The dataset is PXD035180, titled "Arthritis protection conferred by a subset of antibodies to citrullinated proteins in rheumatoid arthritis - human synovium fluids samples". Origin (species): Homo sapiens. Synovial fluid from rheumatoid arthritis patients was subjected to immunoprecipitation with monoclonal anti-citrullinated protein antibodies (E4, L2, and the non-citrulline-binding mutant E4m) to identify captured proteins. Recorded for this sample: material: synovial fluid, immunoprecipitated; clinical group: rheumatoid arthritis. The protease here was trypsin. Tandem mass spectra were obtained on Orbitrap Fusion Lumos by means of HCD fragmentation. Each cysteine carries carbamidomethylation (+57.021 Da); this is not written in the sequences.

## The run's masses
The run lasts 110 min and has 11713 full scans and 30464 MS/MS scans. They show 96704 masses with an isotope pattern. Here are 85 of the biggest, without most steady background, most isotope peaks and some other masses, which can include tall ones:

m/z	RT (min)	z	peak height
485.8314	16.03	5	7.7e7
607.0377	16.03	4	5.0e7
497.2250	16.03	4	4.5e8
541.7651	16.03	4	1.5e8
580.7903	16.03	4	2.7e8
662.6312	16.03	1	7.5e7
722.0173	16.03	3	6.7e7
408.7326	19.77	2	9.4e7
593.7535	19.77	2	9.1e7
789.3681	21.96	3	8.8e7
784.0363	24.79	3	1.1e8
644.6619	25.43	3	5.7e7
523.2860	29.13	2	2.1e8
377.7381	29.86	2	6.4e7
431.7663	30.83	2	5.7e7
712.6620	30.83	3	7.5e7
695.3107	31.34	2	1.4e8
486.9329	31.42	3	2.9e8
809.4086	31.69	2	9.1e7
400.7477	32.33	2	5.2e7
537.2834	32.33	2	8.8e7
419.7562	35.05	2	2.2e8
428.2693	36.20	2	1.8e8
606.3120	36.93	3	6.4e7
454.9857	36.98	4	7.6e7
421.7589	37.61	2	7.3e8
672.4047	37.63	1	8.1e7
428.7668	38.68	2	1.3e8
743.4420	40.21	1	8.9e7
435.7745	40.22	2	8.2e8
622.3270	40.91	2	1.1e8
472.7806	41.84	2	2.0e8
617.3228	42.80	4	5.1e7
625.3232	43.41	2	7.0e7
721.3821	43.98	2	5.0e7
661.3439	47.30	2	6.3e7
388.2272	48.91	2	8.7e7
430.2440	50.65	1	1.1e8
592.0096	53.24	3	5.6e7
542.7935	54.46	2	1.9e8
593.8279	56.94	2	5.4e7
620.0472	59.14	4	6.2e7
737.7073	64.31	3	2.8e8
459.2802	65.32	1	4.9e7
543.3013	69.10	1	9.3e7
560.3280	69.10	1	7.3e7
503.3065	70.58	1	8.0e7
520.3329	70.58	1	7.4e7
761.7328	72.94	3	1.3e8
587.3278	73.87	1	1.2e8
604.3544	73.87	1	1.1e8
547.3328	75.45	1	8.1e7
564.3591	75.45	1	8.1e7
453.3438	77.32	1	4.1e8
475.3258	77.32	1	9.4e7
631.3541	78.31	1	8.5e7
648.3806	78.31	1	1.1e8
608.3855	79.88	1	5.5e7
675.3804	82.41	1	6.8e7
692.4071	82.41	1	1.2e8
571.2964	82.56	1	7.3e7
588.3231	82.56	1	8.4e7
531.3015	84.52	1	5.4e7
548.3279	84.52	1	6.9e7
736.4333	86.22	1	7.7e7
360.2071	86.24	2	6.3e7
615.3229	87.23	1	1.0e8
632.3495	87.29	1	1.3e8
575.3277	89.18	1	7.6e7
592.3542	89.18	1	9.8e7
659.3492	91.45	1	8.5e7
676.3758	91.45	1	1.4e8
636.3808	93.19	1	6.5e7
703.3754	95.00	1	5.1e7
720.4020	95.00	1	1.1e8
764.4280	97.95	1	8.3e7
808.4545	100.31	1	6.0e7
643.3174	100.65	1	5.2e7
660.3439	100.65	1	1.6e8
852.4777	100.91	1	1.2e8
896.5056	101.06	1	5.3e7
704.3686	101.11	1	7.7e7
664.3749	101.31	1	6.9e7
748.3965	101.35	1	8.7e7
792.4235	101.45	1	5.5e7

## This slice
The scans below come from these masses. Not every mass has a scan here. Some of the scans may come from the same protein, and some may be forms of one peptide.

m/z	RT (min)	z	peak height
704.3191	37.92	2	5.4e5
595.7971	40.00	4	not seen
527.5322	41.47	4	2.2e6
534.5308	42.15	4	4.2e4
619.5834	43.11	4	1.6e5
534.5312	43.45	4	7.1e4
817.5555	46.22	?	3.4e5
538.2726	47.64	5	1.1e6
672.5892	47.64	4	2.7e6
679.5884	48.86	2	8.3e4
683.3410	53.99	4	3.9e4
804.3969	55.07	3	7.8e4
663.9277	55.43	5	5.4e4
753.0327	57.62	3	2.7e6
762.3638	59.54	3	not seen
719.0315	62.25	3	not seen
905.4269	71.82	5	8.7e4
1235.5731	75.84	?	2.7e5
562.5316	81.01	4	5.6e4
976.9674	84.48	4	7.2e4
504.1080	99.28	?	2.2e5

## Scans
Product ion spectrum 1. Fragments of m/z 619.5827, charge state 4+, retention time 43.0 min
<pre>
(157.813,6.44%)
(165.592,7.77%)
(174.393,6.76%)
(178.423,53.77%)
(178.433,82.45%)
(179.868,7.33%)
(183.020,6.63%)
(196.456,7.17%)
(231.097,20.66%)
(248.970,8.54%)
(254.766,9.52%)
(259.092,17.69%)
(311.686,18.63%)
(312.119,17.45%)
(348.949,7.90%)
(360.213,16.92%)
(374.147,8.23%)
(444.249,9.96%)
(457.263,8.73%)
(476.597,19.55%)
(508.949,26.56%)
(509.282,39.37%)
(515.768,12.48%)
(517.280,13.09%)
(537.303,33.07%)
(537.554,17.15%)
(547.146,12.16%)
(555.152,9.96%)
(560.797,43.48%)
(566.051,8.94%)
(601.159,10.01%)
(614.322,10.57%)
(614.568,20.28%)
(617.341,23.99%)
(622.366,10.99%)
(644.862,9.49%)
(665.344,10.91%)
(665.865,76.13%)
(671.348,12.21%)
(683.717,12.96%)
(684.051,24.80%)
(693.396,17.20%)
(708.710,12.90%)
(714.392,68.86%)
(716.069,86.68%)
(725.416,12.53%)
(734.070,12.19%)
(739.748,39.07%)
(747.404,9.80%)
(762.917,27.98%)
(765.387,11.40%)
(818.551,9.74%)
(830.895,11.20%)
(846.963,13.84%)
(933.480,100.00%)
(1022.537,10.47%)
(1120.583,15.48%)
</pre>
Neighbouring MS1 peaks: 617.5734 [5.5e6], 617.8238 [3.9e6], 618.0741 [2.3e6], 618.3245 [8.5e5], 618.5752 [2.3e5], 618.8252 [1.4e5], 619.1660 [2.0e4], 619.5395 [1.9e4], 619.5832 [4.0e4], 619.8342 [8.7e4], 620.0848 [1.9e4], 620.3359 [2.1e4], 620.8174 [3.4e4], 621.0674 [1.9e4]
Marked peaks: none made
Sequence: no peptide assigned

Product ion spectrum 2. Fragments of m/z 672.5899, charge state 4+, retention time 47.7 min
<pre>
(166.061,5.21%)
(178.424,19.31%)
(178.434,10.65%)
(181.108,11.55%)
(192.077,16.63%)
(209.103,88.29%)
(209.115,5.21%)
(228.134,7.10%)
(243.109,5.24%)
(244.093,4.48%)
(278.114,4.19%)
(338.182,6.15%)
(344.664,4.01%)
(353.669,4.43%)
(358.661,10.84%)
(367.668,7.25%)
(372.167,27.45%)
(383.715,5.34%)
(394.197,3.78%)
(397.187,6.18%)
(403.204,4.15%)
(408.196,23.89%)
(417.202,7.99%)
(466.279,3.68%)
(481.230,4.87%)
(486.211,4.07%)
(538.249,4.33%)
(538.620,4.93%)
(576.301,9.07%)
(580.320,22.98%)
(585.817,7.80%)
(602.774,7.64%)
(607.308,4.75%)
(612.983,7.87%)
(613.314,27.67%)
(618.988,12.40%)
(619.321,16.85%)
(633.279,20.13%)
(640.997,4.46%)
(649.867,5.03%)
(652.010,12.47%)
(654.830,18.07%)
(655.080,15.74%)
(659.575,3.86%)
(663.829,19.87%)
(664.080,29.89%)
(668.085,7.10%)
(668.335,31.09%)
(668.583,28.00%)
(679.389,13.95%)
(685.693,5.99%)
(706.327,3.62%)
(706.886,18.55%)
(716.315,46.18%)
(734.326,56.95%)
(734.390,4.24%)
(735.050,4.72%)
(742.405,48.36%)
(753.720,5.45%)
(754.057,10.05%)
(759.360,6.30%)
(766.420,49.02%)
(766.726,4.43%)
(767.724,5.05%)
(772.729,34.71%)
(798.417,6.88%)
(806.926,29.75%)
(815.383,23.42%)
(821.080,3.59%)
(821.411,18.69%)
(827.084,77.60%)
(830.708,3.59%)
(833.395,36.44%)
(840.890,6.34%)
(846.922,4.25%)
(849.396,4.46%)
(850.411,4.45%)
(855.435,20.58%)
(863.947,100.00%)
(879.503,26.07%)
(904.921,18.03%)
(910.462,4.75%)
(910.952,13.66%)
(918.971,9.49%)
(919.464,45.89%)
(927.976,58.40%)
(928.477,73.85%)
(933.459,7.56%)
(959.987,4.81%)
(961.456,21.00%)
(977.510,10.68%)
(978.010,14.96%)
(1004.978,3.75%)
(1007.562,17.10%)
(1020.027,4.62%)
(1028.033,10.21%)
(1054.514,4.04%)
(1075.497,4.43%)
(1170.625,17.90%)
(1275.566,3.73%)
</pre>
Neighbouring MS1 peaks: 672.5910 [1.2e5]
Marked peaks: 338.182 y2+ | 466.279 y3+ | 580.320 y4+ | 679.389 y5+ | 766.420 y6+ | 383.715 y6++ | 879.503 y7+ | 1007.562 y8+ | 1170.625 y9+ | 585.817 y9++ | 649.867 y10++ | 706.886 y11++ | 742.405 y12++ | 806.926 y13++ | 863.947 y14++ | 576.301 y14+++ | 927.976 y15++ | 618.988 y15+++ | 977.510 y16++ | 652.010 y16+++ | 1028.033 y17++ | 685.693 y17+++ | 753.720 y19+++ | 772.729 y20+++ | 827.084 y21+++ | 654.830 y22++++ | 209.103 b2+ | 372.167 b3+ | 486.211 b5+ | 633.279 b6+ | 734.326 b7+ | 367.668 b7++ | 833.395 b8+ | 417.202 b8++ | 961.456 b9+ | 481.230 b9++ | 1075.497 b10+ | 538.249 b10++ | 602.774 b11++ | 1275.566 b12+ | 759.360 b14++ | 840.890 b15++ | 904.921 b16++ | 1004.978 b18++ | 1054.514 b19++ | 798.417 y13-NH3++ | 855.435 y14-NH3++ | 918.971 y15-H2O++ | 919.464 y15-NH3++ | 716.315 b7-H2O+ | 358.661 b7-H2O++ | 815.383 b8-H2O+ | 408.196 b8-H2O++ | 181.108 a2+ | 706.327 a7+ | 933.459 a9+ | 668.085 precursor-H2O++++ | 668.335 precursor-NH3++++ | 228.134 internal VQ | 243.109 internal QN | 244.093 internal NE | 278.114 internal YGG | 619.321 y15+++ M+1 | 655.080 y22++++ M+1 | 668.583 precursor-NH3++++ M+1 | 754.057 y19+++ M+1 | 928.477 y15++ M+1 | 978.010 y16++ M+1
Sequence: AHYGGFTVQNEANKYQISVNKYR - 0.99

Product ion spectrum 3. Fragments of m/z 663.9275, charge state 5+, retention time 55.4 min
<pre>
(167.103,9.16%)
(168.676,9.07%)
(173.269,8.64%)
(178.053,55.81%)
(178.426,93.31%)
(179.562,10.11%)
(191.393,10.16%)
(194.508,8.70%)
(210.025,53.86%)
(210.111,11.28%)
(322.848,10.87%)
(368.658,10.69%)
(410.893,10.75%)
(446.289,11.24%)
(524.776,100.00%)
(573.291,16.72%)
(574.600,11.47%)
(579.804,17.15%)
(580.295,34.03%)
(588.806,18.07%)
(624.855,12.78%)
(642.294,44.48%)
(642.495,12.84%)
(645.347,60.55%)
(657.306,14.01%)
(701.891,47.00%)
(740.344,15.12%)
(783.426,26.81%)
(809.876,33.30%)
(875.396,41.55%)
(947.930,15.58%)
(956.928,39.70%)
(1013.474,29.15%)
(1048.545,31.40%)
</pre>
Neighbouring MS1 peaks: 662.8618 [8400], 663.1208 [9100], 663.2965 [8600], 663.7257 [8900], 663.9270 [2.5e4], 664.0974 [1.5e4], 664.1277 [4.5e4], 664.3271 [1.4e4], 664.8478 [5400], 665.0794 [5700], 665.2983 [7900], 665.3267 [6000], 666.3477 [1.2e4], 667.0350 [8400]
Marked peaks: 1048.545 y9+ | 524.776 y9++ | 588.806 y10++ | 645.347 y11++ | 701.891 y12++ | 783.426 y13++ | 809.876 b14++ | 875.396 b15++ | 956.928 b16++ | 1013.474 b17++ | 579.804 y10-H2O++ | 580.295 y10-NH3++ | 947.930 b16-H2O++
Sequence: ECEEIIRKGGETSEMYLIQPDSSVKPYR via the M+1 peak - 0.60

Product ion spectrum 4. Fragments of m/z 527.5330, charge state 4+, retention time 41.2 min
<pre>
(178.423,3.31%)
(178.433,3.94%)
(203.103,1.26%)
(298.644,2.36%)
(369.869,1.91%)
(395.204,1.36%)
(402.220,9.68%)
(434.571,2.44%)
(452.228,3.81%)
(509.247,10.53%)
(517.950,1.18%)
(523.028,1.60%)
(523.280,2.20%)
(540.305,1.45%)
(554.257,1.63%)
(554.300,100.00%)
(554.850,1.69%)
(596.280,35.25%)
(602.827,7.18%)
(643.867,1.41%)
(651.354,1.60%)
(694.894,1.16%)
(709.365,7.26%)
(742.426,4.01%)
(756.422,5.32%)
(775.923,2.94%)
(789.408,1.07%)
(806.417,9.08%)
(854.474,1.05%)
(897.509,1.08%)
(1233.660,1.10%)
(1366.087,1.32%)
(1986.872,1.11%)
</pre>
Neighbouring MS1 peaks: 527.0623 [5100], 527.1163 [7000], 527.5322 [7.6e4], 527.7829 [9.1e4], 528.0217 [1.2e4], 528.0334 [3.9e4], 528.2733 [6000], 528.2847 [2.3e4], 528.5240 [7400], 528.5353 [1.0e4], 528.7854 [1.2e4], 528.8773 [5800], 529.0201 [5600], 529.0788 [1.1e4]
Marked peaks: 395.204 y3+ | 452.228 y4+ | 509.247 y5+ | 596.280 y6+ | 298.644 y6++ | 709.365 y7+ | 806.417 y8+ | 554.300 b10++ | 369.869 b10+++ | 602.827 b11++ | 402.220 b11+++ | 651.354 b12++ | 434.571 b12+++ | 756.422 b14++ | 523.028 precursor-H2O++++ | 523.280 precursor-NH3++++
Sequence: REEAPSLRPAPPPISGGGYR - 0.90

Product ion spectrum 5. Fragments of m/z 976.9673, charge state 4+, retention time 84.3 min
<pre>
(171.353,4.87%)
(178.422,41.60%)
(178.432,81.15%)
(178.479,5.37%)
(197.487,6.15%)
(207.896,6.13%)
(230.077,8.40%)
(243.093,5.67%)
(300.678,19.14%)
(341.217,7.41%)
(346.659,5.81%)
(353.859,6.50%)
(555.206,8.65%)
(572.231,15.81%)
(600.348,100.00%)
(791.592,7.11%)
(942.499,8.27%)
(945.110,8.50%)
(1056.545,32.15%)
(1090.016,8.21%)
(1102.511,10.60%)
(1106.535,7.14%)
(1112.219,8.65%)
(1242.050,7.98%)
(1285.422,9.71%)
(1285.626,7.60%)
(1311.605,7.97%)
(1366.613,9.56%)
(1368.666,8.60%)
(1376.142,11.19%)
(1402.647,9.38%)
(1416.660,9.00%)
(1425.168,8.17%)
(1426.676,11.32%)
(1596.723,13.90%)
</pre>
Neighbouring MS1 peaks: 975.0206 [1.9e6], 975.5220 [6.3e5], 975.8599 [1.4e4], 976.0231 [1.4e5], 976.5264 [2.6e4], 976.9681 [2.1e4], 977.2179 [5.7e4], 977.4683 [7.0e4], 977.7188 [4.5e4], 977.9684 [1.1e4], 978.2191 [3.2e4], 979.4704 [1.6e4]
Marked peaks: 600.348 y5+ | 300.678 y5++ | 942.499 y8+ | 1056.545 y9+ | 230.077 b2+ | 572.231 b5+ | 1425.168 b24++ | 1596.723 b27++ | 1102.511 b28+++ | 1368.666 y12-NH3+ | 555.206 b5-NH3+ | 1366.613 b23-H2O++ | 1416.660 b24-NH3++
Sequence: DNENVVNEYSSELEKHQLYIDETVNS(fo)NIPTNLR - 0.40

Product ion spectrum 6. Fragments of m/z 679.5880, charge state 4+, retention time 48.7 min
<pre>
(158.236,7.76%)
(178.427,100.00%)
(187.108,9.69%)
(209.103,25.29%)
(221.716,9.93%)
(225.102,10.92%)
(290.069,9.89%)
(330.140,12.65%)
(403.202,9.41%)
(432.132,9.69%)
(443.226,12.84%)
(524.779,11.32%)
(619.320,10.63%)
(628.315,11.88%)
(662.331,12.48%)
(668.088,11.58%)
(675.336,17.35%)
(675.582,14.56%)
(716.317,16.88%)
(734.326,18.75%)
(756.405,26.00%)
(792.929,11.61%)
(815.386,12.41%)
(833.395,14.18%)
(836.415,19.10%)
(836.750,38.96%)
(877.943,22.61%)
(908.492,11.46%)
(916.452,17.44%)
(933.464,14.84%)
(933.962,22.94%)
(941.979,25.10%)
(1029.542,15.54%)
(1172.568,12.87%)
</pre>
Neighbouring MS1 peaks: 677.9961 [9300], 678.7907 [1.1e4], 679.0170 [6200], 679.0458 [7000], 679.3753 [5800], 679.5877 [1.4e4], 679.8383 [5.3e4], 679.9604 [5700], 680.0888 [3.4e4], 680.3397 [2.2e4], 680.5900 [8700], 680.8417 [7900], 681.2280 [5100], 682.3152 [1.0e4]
Marked peaks: 756.405 y12++ | 877.943 y14++ | 941.979 y15++ | 628.315 y15+++ | 836.415 y21+++ | 209.103 b2+ | 734.326 b7+ | 833.395 b8+ | 933.464 y15-NH3++ | 716.317 b7-H2O+ | 815.386 b8-H2O+ | 675.336 precursor-NH3++++ | 443.226 internal TVQN | 675.582 precursor-NH3++++ M+1 | 836.750 y21+++ M+1 | 933.962 y15-NH3++ M+1
Sequence: AHYGGFTVQNEANKYQIS(fo)VNKYR - 0.20 / AHYGGFTVQNEANK(fo)YQISVNKYR - 0.10 / AHYGGFTVQNEANKYQISVNK(fo)YR - 0.05

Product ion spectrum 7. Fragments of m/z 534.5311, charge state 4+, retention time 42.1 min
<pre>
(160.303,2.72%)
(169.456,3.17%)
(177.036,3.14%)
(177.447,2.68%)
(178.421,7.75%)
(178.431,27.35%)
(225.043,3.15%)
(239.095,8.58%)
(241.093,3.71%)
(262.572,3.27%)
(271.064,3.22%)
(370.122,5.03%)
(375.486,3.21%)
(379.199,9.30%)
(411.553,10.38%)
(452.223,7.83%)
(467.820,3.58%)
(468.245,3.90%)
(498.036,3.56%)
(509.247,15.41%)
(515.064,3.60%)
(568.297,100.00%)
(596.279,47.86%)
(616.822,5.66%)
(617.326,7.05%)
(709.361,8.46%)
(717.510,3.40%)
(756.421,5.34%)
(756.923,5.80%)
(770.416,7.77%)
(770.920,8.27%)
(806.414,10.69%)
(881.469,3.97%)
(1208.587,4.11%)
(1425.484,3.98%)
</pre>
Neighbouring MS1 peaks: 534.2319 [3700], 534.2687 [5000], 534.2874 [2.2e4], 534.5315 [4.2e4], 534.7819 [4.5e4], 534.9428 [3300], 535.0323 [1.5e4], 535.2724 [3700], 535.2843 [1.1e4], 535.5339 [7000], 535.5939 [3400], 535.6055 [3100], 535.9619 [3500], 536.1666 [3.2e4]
Marked peaks: 452.223 y4+ | 509.247 y5+ | 596.279 y6+ | 709.361 y7+ | 806.414 y8+ | 617.326 y18+++ | 568.297 b10++ | 379.199 b10+++ | 616.822 b11++ | 411.553 b11+++ | 770.416 b14++ | 770.920 b14++ M+1
Sequence: REEAPS(fo)LRPAPPPISGGGYR - 0.30 / (fo)-REEAPSLRPAPPPISGGGYR - 0.05

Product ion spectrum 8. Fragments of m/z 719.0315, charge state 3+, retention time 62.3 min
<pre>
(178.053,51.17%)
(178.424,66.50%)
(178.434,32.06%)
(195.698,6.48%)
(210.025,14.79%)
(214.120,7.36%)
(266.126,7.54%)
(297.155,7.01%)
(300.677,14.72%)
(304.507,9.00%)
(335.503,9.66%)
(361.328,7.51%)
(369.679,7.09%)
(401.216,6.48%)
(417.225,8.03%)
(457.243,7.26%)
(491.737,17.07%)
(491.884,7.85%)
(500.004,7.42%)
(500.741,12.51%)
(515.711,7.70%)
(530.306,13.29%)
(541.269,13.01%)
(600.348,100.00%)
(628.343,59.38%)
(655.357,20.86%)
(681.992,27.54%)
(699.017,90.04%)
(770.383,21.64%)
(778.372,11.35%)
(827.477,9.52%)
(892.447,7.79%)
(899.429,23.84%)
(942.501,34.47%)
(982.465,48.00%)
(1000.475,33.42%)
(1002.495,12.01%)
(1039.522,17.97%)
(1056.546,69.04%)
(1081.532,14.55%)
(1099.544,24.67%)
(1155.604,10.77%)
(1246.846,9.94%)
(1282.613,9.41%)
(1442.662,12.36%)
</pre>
Marked peaks: 600.348 y5+ | 300.677 y5++ | 827.477 y7+ | 942.501 y8+ | 1056.546 y9+ | 1155.604 y10+ | 266.126 b2+ | 655.357 b5+ | 770.383 b6+ | 899.429 b7+ | 1000.475 b8+ | 500.741 b8++ | 1099.544 b9+ | 1442.662 b12+ | 778.372 b13++ | 1039.522 y9-NH3+ | 982.465 b8-H2O+ | 491.737 b8-H2O++ | 1081.532 b9-H2O+ | 541.269 b9-H2O++ | 214.120 internal VN
Sequence: HQLYIDETVNS(fo)NIPTNLR - 0.90

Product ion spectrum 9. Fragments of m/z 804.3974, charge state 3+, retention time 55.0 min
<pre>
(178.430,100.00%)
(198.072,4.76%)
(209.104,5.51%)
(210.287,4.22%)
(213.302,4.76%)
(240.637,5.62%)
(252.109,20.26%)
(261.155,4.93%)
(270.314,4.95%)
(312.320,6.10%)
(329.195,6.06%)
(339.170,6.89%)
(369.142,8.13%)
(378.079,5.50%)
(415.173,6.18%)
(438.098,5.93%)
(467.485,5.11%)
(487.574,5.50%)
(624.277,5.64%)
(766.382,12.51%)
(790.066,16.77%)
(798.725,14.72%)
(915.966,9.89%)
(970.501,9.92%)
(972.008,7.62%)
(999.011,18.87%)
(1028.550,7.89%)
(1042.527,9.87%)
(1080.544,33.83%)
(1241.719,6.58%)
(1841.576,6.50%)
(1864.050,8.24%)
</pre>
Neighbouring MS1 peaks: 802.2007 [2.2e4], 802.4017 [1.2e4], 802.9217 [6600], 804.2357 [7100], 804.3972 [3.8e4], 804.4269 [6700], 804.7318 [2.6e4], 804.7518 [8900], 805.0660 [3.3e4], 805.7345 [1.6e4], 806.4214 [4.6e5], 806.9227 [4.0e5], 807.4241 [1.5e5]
Marked peaks: 261.155 y2+ | 970.501 y17++ | 999.011 y18++ | 1080.544 y19++ | 766.382 y20+++ | 252.109 b2+ | 415.173 b3+ | 624.277 b11++ | 798.725 precursor-NH3+++
Sequence: (carb)-AHYGGFTVQNEANKYQISVNK - 0.35

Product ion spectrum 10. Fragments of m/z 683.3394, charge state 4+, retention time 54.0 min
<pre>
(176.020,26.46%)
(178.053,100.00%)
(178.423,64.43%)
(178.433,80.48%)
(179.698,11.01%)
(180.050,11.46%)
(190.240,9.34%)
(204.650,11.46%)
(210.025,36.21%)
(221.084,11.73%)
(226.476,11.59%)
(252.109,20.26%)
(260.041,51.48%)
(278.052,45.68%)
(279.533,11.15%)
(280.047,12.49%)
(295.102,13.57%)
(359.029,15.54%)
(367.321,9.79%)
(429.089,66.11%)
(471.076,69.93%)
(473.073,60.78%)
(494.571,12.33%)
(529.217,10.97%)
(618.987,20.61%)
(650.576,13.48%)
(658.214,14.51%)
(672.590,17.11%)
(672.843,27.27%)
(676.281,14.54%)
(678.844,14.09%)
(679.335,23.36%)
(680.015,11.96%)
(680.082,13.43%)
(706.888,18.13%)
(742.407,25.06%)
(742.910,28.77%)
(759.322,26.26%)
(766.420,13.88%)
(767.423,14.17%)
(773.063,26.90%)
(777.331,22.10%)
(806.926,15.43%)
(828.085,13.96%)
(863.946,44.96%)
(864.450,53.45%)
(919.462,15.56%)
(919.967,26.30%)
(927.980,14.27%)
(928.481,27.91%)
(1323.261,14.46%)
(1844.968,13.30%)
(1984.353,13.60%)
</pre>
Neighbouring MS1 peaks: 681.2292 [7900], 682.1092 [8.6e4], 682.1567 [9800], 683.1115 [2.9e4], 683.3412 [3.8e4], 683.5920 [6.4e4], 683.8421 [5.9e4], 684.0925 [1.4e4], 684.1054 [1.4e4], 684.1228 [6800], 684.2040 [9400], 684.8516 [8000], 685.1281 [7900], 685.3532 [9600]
Marked peaks: 766.420 y6+ | 706.888 y11++ | 742.407 y12++ | 806.926 y13++ | 863.946 y14++ | 927.980 y15++ | 618.987 y15+++ | 252.109 b2+ | 529.217 b5+ | 676.281 b6+ | 777.331 b7+ | 919.462 y15-NH3++ | 759.322 b7-H2O+ | 678.844 precursor-H2O++++ | 742.910 y12++ M+1 | 864.450 y14++ M+1 | 919.967 y15-NH3++ M+1 | 928.481 y15++ M+1
Sequence: (carb)-AHYGGFTVQNEANKYQISVNKYR - 0.35

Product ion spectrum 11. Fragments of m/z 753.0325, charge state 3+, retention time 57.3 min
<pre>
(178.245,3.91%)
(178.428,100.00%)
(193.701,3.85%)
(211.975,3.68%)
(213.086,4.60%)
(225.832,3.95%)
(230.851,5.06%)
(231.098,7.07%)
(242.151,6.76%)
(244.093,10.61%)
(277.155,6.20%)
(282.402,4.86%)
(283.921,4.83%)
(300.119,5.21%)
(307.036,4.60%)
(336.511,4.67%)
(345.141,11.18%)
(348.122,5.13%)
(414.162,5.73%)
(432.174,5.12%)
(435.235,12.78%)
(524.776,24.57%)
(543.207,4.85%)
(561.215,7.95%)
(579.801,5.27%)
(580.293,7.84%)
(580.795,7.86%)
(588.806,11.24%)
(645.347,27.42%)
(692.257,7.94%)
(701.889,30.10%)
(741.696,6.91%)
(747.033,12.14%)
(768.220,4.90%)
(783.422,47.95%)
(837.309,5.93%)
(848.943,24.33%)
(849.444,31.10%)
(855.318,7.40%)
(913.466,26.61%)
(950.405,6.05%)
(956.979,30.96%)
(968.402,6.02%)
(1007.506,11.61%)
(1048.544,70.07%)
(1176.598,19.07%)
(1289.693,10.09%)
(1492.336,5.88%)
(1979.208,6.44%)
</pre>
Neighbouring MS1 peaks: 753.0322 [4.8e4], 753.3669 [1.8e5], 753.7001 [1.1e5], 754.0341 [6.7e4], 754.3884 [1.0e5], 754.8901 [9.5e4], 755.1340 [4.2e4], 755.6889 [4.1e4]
Marked peaks: 435.235 y3+ | 1048.544 y9+ | 524.776 y9++ | 1176.598 y10+ | 588.806 y10++ | 1289.693 y11+ | 645.347 y11++ | 701.889 y12++ | 783.422 y13++ | 848.943 y14++ | 913.466 y15++ | 956.979 y16++ | 1007.506 y17++ | 244.093 b3+ | 345.141 b4+ | 432.174 b5+ | 561.215 b6+ | 692.257 b7+ | 855.318 b8+ | 968.402 b9+ | 579.801 y10-H2O++ | 580.293 y10-NH3++ | 414.162 b5-H2O+ | 543.207 b6-H2O+ | 837.309 b8-H2O+ | 950.405 b9-H2O+ | 747.033 precursor-H2O+++ | 213.086 internal PD | 231.098 internal ET | 242.151 internal IQ | 277.155 internal YL | 300.119 internal PDS | 348.122 internal SEM | 580.795 y10-NH3++ M+1 | 849.444 y14++ M+1
Sequence: GGETSEMYLIQPDSSVKPYR - 0.99

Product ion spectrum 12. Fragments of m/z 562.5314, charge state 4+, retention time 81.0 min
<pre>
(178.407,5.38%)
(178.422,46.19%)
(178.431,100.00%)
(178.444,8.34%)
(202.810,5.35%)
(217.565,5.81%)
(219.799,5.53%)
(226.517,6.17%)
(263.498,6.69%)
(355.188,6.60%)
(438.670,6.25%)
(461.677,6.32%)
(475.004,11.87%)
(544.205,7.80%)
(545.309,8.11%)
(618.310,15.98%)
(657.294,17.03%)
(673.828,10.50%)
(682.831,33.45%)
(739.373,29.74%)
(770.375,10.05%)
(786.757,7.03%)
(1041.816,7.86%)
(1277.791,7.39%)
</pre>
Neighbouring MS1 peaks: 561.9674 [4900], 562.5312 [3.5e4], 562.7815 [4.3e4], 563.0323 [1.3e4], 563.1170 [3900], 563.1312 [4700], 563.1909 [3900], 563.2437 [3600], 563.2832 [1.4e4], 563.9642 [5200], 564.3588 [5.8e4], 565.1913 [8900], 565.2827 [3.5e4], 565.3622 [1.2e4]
Marked peaks: 618.310 y10++ | 682.831 y11++ | 739.373 y12++ | 544.205 b5+ | 657.294 b6+ | 770.375 b7+ | 673.828 y11-H2O++
Sequence: (fo)-MGPTELLIEMEDWKGDKVK - 0.20 / MGPT(fo)ELLIEMEDWKGDKVK - 0.20

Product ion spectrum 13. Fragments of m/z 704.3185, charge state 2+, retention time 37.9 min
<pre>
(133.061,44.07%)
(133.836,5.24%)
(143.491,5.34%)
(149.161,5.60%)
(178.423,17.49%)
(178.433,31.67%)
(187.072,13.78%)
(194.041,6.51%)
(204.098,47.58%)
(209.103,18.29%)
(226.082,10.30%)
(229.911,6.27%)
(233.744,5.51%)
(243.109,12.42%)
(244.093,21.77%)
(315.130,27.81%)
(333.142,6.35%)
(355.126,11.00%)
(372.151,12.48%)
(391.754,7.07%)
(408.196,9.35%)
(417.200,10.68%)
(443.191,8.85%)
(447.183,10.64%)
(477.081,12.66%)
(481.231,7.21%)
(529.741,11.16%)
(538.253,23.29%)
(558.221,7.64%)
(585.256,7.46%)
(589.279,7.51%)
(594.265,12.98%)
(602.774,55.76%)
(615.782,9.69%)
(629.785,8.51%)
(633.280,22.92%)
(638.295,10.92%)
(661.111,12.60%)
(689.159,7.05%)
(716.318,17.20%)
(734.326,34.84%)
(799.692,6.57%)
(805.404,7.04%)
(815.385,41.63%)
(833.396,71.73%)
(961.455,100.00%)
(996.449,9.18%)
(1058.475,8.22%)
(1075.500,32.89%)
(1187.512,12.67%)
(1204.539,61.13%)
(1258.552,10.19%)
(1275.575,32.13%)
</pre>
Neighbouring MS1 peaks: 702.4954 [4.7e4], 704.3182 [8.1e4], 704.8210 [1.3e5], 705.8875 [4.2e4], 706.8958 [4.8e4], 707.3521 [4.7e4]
Relative to scan 2, the neutral mass is about 1279.71 Da lighter. The peaks in common include scan 2's b8+, b8++, b9+, b9++, b10+, b10++, b11++ and b12+.
Marked peaks: 133.061 y1+ | 204.098 y2+ | 333.142 y3+ | 447.183 y4+ | 209.103 b2+ | 633.280 b6+ | 734.326 b7+ | 833.396 b8+ | 417.200 b8++ | 961.455 b9+ | 481.231 b9++ | 1075.500 b10+ | 538.253 b10++ | 1204.539 b11+ | 602.774 b11++ | 1275.575 b12+ | 638.295 b12++ | 187.072 y2-NH3+ | 315.130 y3-H2O+ | 558.221 y5-NH3+ | 716.318 b7-H2O+ | 815.385 b8-H2O+ | 408.196 b8-H2O++ | 1058.475 b10-NH3+ | 529.741 b10-NH3++ | 1187.512 b11-NH3+ | 594.265 b11-NH3++ | 1258.552 b12-NH3+ | 629.785 b12-NH3++ | 805.404 a8+ | 226.082 internal NE-H2O | 243.109 internal QN | 244.093 internal NE | 372.151 internal QNE | 443.191 internal QNEA
Sequence: AHYGGFTVQNEAN - 0.99

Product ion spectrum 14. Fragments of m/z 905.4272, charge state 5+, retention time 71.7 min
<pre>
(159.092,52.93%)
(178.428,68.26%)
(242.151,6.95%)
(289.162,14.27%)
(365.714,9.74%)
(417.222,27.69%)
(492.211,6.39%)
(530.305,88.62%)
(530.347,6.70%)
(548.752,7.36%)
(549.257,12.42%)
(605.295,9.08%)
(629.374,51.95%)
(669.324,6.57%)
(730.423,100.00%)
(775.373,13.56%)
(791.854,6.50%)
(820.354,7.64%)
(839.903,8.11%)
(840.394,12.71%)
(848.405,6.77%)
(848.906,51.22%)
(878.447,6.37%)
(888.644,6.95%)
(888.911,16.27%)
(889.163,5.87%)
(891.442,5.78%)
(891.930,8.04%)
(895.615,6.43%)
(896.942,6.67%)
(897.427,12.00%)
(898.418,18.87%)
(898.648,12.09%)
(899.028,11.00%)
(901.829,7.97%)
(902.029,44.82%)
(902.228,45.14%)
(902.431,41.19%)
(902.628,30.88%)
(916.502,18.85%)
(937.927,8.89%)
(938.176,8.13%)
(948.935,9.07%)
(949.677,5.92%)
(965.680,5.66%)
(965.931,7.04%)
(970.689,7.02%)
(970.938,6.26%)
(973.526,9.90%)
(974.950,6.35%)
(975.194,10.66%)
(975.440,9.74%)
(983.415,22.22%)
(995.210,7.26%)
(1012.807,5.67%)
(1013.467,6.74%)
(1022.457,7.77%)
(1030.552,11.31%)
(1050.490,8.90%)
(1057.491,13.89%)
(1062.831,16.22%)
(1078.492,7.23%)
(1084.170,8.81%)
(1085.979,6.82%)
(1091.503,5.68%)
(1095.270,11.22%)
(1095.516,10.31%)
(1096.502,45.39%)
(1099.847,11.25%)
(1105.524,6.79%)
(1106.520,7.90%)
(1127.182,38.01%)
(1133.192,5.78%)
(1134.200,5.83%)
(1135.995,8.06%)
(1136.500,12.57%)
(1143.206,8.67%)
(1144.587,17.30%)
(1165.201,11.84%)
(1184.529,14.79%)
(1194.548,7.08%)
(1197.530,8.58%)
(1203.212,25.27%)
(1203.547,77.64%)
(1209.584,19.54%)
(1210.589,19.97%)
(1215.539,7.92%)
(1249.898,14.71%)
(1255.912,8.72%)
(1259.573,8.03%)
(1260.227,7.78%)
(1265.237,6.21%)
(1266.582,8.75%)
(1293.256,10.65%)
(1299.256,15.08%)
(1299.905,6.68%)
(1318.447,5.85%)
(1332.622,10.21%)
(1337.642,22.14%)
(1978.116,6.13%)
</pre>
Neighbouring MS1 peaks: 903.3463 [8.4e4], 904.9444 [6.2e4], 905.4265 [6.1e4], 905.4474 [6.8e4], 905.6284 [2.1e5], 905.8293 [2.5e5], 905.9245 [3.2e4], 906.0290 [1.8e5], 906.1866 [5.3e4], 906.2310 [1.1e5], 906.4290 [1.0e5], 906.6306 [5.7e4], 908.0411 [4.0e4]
Marked peaks: 289.162 y2+ | 417.222 y3+ | 530.305 y4+ | 629.374 y5+ | 730.423 y6+ | 365.714 y6++ | 916.502 y7+ | 973.526 y8+ | 1030.552 y9+ | 1144.587 y10+ | 1062.831 y27+++ | 1105.524 y28+++ | 1143.206 y29+++ | 820.354 b8+ | 983.415 b9+ | 492.211 b9++ | 1096.502 b10+ | 548.752 b10++ | 1209.584 b11+ | 605.295 b11++ | 1337.642 b12+ | 669.324 b12++ | 775.373 b14++ | 1050.490 b27+++ | 1084.170 b28+++ | 1127.182 b29+++ | 1165.201 b30+++ | 1203.212 b32+++ | 1265.237 b33+++ | 1078.492 b10-H2O+ | 901.829 precursor-H2O^5 | 902.029 precursor-NH3^5 | 242.151 internal IQ | 159.092 imm. W | 902.228 precursor-NH3^5 M+1 | 902.431 precursor-NH3^5 M+2 | 902.628 precursor-NH3^5 M+3 | 1203.547 b32+++ M+1 | 1210.589 b11+ M+1
Sequence: KGGETSEMYLIQPDSSVKPYRVYCDMNTENGGWTVIQNR - 0.90

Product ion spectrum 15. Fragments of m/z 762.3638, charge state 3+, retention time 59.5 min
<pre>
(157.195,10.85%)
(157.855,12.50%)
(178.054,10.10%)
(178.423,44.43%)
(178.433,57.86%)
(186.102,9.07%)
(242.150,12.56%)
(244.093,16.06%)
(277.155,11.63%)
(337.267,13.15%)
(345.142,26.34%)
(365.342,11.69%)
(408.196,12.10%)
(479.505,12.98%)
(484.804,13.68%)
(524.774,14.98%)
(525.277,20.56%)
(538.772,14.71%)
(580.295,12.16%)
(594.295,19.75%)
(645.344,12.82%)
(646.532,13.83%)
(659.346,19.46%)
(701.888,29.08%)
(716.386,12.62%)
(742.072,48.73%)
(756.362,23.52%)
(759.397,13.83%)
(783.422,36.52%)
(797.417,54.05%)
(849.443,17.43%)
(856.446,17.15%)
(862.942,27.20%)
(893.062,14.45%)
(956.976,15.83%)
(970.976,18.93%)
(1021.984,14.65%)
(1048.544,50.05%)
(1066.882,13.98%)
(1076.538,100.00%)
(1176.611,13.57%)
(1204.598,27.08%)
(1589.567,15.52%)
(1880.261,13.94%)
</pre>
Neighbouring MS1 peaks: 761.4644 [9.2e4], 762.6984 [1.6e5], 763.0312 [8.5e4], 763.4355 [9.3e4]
Marked peaks: 1076.538 y9+ | 538.772 y9++ | 1204.598 y10+ | 659.346 y11++ | 797.417 y13++ | 862.942 y14++ | 970.976 y16++ | 244.093 b3+ | 345.142 b4+ | 594.295 y10-NH3++ | 756.362 precursor-H2O+++ | 408.196 internal MYL
Sequence: GGETSEMYLIQPDSS(fo)VKPYR - 0.15 / GGETSEMYLIQPDS(fo)SVKPYR - 0.15

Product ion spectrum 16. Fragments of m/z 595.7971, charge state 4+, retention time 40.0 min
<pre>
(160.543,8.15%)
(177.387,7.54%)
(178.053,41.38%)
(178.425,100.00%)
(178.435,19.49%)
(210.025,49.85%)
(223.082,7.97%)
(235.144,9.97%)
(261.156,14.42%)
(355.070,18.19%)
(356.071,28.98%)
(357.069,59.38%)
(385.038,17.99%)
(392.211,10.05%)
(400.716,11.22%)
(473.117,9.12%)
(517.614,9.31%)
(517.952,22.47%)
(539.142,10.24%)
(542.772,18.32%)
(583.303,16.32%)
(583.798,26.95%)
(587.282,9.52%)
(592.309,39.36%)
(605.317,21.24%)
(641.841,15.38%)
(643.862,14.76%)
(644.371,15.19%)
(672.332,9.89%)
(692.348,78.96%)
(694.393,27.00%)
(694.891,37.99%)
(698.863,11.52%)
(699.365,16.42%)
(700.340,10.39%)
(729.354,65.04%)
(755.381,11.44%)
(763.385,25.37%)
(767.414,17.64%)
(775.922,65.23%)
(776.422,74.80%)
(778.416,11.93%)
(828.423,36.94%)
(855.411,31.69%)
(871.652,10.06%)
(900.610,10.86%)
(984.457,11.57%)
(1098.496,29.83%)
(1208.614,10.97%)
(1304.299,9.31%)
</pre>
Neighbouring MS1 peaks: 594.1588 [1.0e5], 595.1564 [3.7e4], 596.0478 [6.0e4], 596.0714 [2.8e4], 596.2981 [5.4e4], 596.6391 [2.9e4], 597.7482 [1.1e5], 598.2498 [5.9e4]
Marked peaks: 605.317 y5+ | 692.348 y6+ | 855.411 y7+ | 984.457 y8+ | 1098.496 y9+ | 542.772 b9++ | 592.309 b10++ | 641.841 b11++ | 698.863 b12++ | 763.385 b13++ | 583.303 b10-H2O++ | 583.798 b10-NH3++ | 699.365 b12++ M+1
Sequence: QKQVKDNENVVNEYSSELEK - 0.90

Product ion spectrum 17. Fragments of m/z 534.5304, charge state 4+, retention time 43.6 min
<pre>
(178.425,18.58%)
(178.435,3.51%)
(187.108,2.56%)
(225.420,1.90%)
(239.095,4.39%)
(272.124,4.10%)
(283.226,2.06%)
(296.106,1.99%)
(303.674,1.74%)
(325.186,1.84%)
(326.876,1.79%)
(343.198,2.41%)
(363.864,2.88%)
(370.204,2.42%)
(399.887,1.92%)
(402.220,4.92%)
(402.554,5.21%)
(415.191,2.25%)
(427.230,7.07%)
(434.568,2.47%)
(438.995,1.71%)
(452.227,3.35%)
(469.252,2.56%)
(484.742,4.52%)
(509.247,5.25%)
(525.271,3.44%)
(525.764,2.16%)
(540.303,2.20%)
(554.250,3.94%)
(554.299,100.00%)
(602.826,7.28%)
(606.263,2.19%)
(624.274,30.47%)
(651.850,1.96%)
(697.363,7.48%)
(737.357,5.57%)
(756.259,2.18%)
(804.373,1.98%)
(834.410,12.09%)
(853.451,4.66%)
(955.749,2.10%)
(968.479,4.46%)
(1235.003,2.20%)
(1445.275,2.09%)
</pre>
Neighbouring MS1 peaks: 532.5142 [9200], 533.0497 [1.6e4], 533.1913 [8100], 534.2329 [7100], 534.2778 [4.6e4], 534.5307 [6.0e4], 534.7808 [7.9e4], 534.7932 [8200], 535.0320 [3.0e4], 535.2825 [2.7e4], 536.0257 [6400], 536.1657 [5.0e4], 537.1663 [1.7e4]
Marked peaks: 452.227 y4+ | 509.247 y5+ | 624.274 y6+ | 737.357 y7+ | 834.410 y8+ | 415.191 b3+ | 554.299 b10++ | 602.826 b11++ | 402.220 b11+++ | 434.568 b12+++ | 606.263 y6-H2O+ | 402.554 b11+++ M+1
Sequence: REEAPSLRPAPPPIS(fo)GGGYR - 0.40

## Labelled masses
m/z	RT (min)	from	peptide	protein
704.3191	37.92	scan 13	AHYGGFTVQNEAN	FGB
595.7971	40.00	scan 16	QKQVKDNENVVNEYSSELEK	FGB
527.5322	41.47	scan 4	REEAPSLRPAPPPISGGGYR	FGB
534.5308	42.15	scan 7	REEAPS(fo)LRPAPPPISGGGYR (only a guess)	FGB, if the peptide is right
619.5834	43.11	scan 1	unknown	-
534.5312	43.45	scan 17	REEAPSLRPAPPPIS(fo)GGGYR (only a guess)	FGB, if the peptide is right
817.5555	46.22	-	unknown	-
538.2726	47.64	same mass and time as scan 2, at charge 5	AHYGGFTVQNEANKYQISVNKYR	FGB
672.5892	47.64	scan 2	AHYGGFTVQNEANKYQISVNKYR	FGB
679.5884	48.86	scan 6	AHYGGFTVQNEANKYQIS(fo)VNKYR (only a guess)	FGB, if the peptide is right
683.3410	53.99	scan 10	(carb)-AHYGGFTVQNEANKYQISVNKYR (only a guess)	FGB, if the peptide is right
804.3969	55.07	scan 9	(carb)-AHYGGFTVQNEANKYQISVNK (only a guess)	FGB, if the peptide is right
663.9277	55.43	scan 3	ECEEIIRKGGETSEMYLIQPDSSVKPYR via the M+1 peak (uncertain)	FGB, if the peptide is right
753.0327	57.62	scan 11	GGETSEMYLIQPDSSVKPYR	FGB
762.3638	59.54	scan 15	GGETSEMYLIQPDSS(fo)VKPYR (only a guess)	FGB, if the peptide is right
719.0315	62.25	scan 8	HQLYIDETVNS(fo)NIPTNLR	FGB
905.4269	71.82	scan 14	KGGETSEMYLIQPDSSVKPYRVYCDMNTENGGWTVIQNR	FGB
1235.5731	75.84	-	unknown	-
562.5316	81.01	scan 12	(fo)-MGPTELLIEMEDWKGDKVK (only a guess)	FGB, if the peptide is right
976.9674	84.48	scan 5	DNENVVNEYSSELEKHQLYIDETVNS(fo)NIPTNLR (only a guess)	FGB, if the peptide is right
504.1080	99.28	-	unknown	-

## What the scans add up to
- Scans 2, 4, 8, 11, 13, 14 and 16: 7 peptides of Fibrinogen beta chain (FGB, P02675). These scans cover residues 53-72, 159-196, 247-285 and 354-376 of its 491 residues. Scans 3, 5, 6, 7, 9, 10, 12, 15 and 17 may belong here too.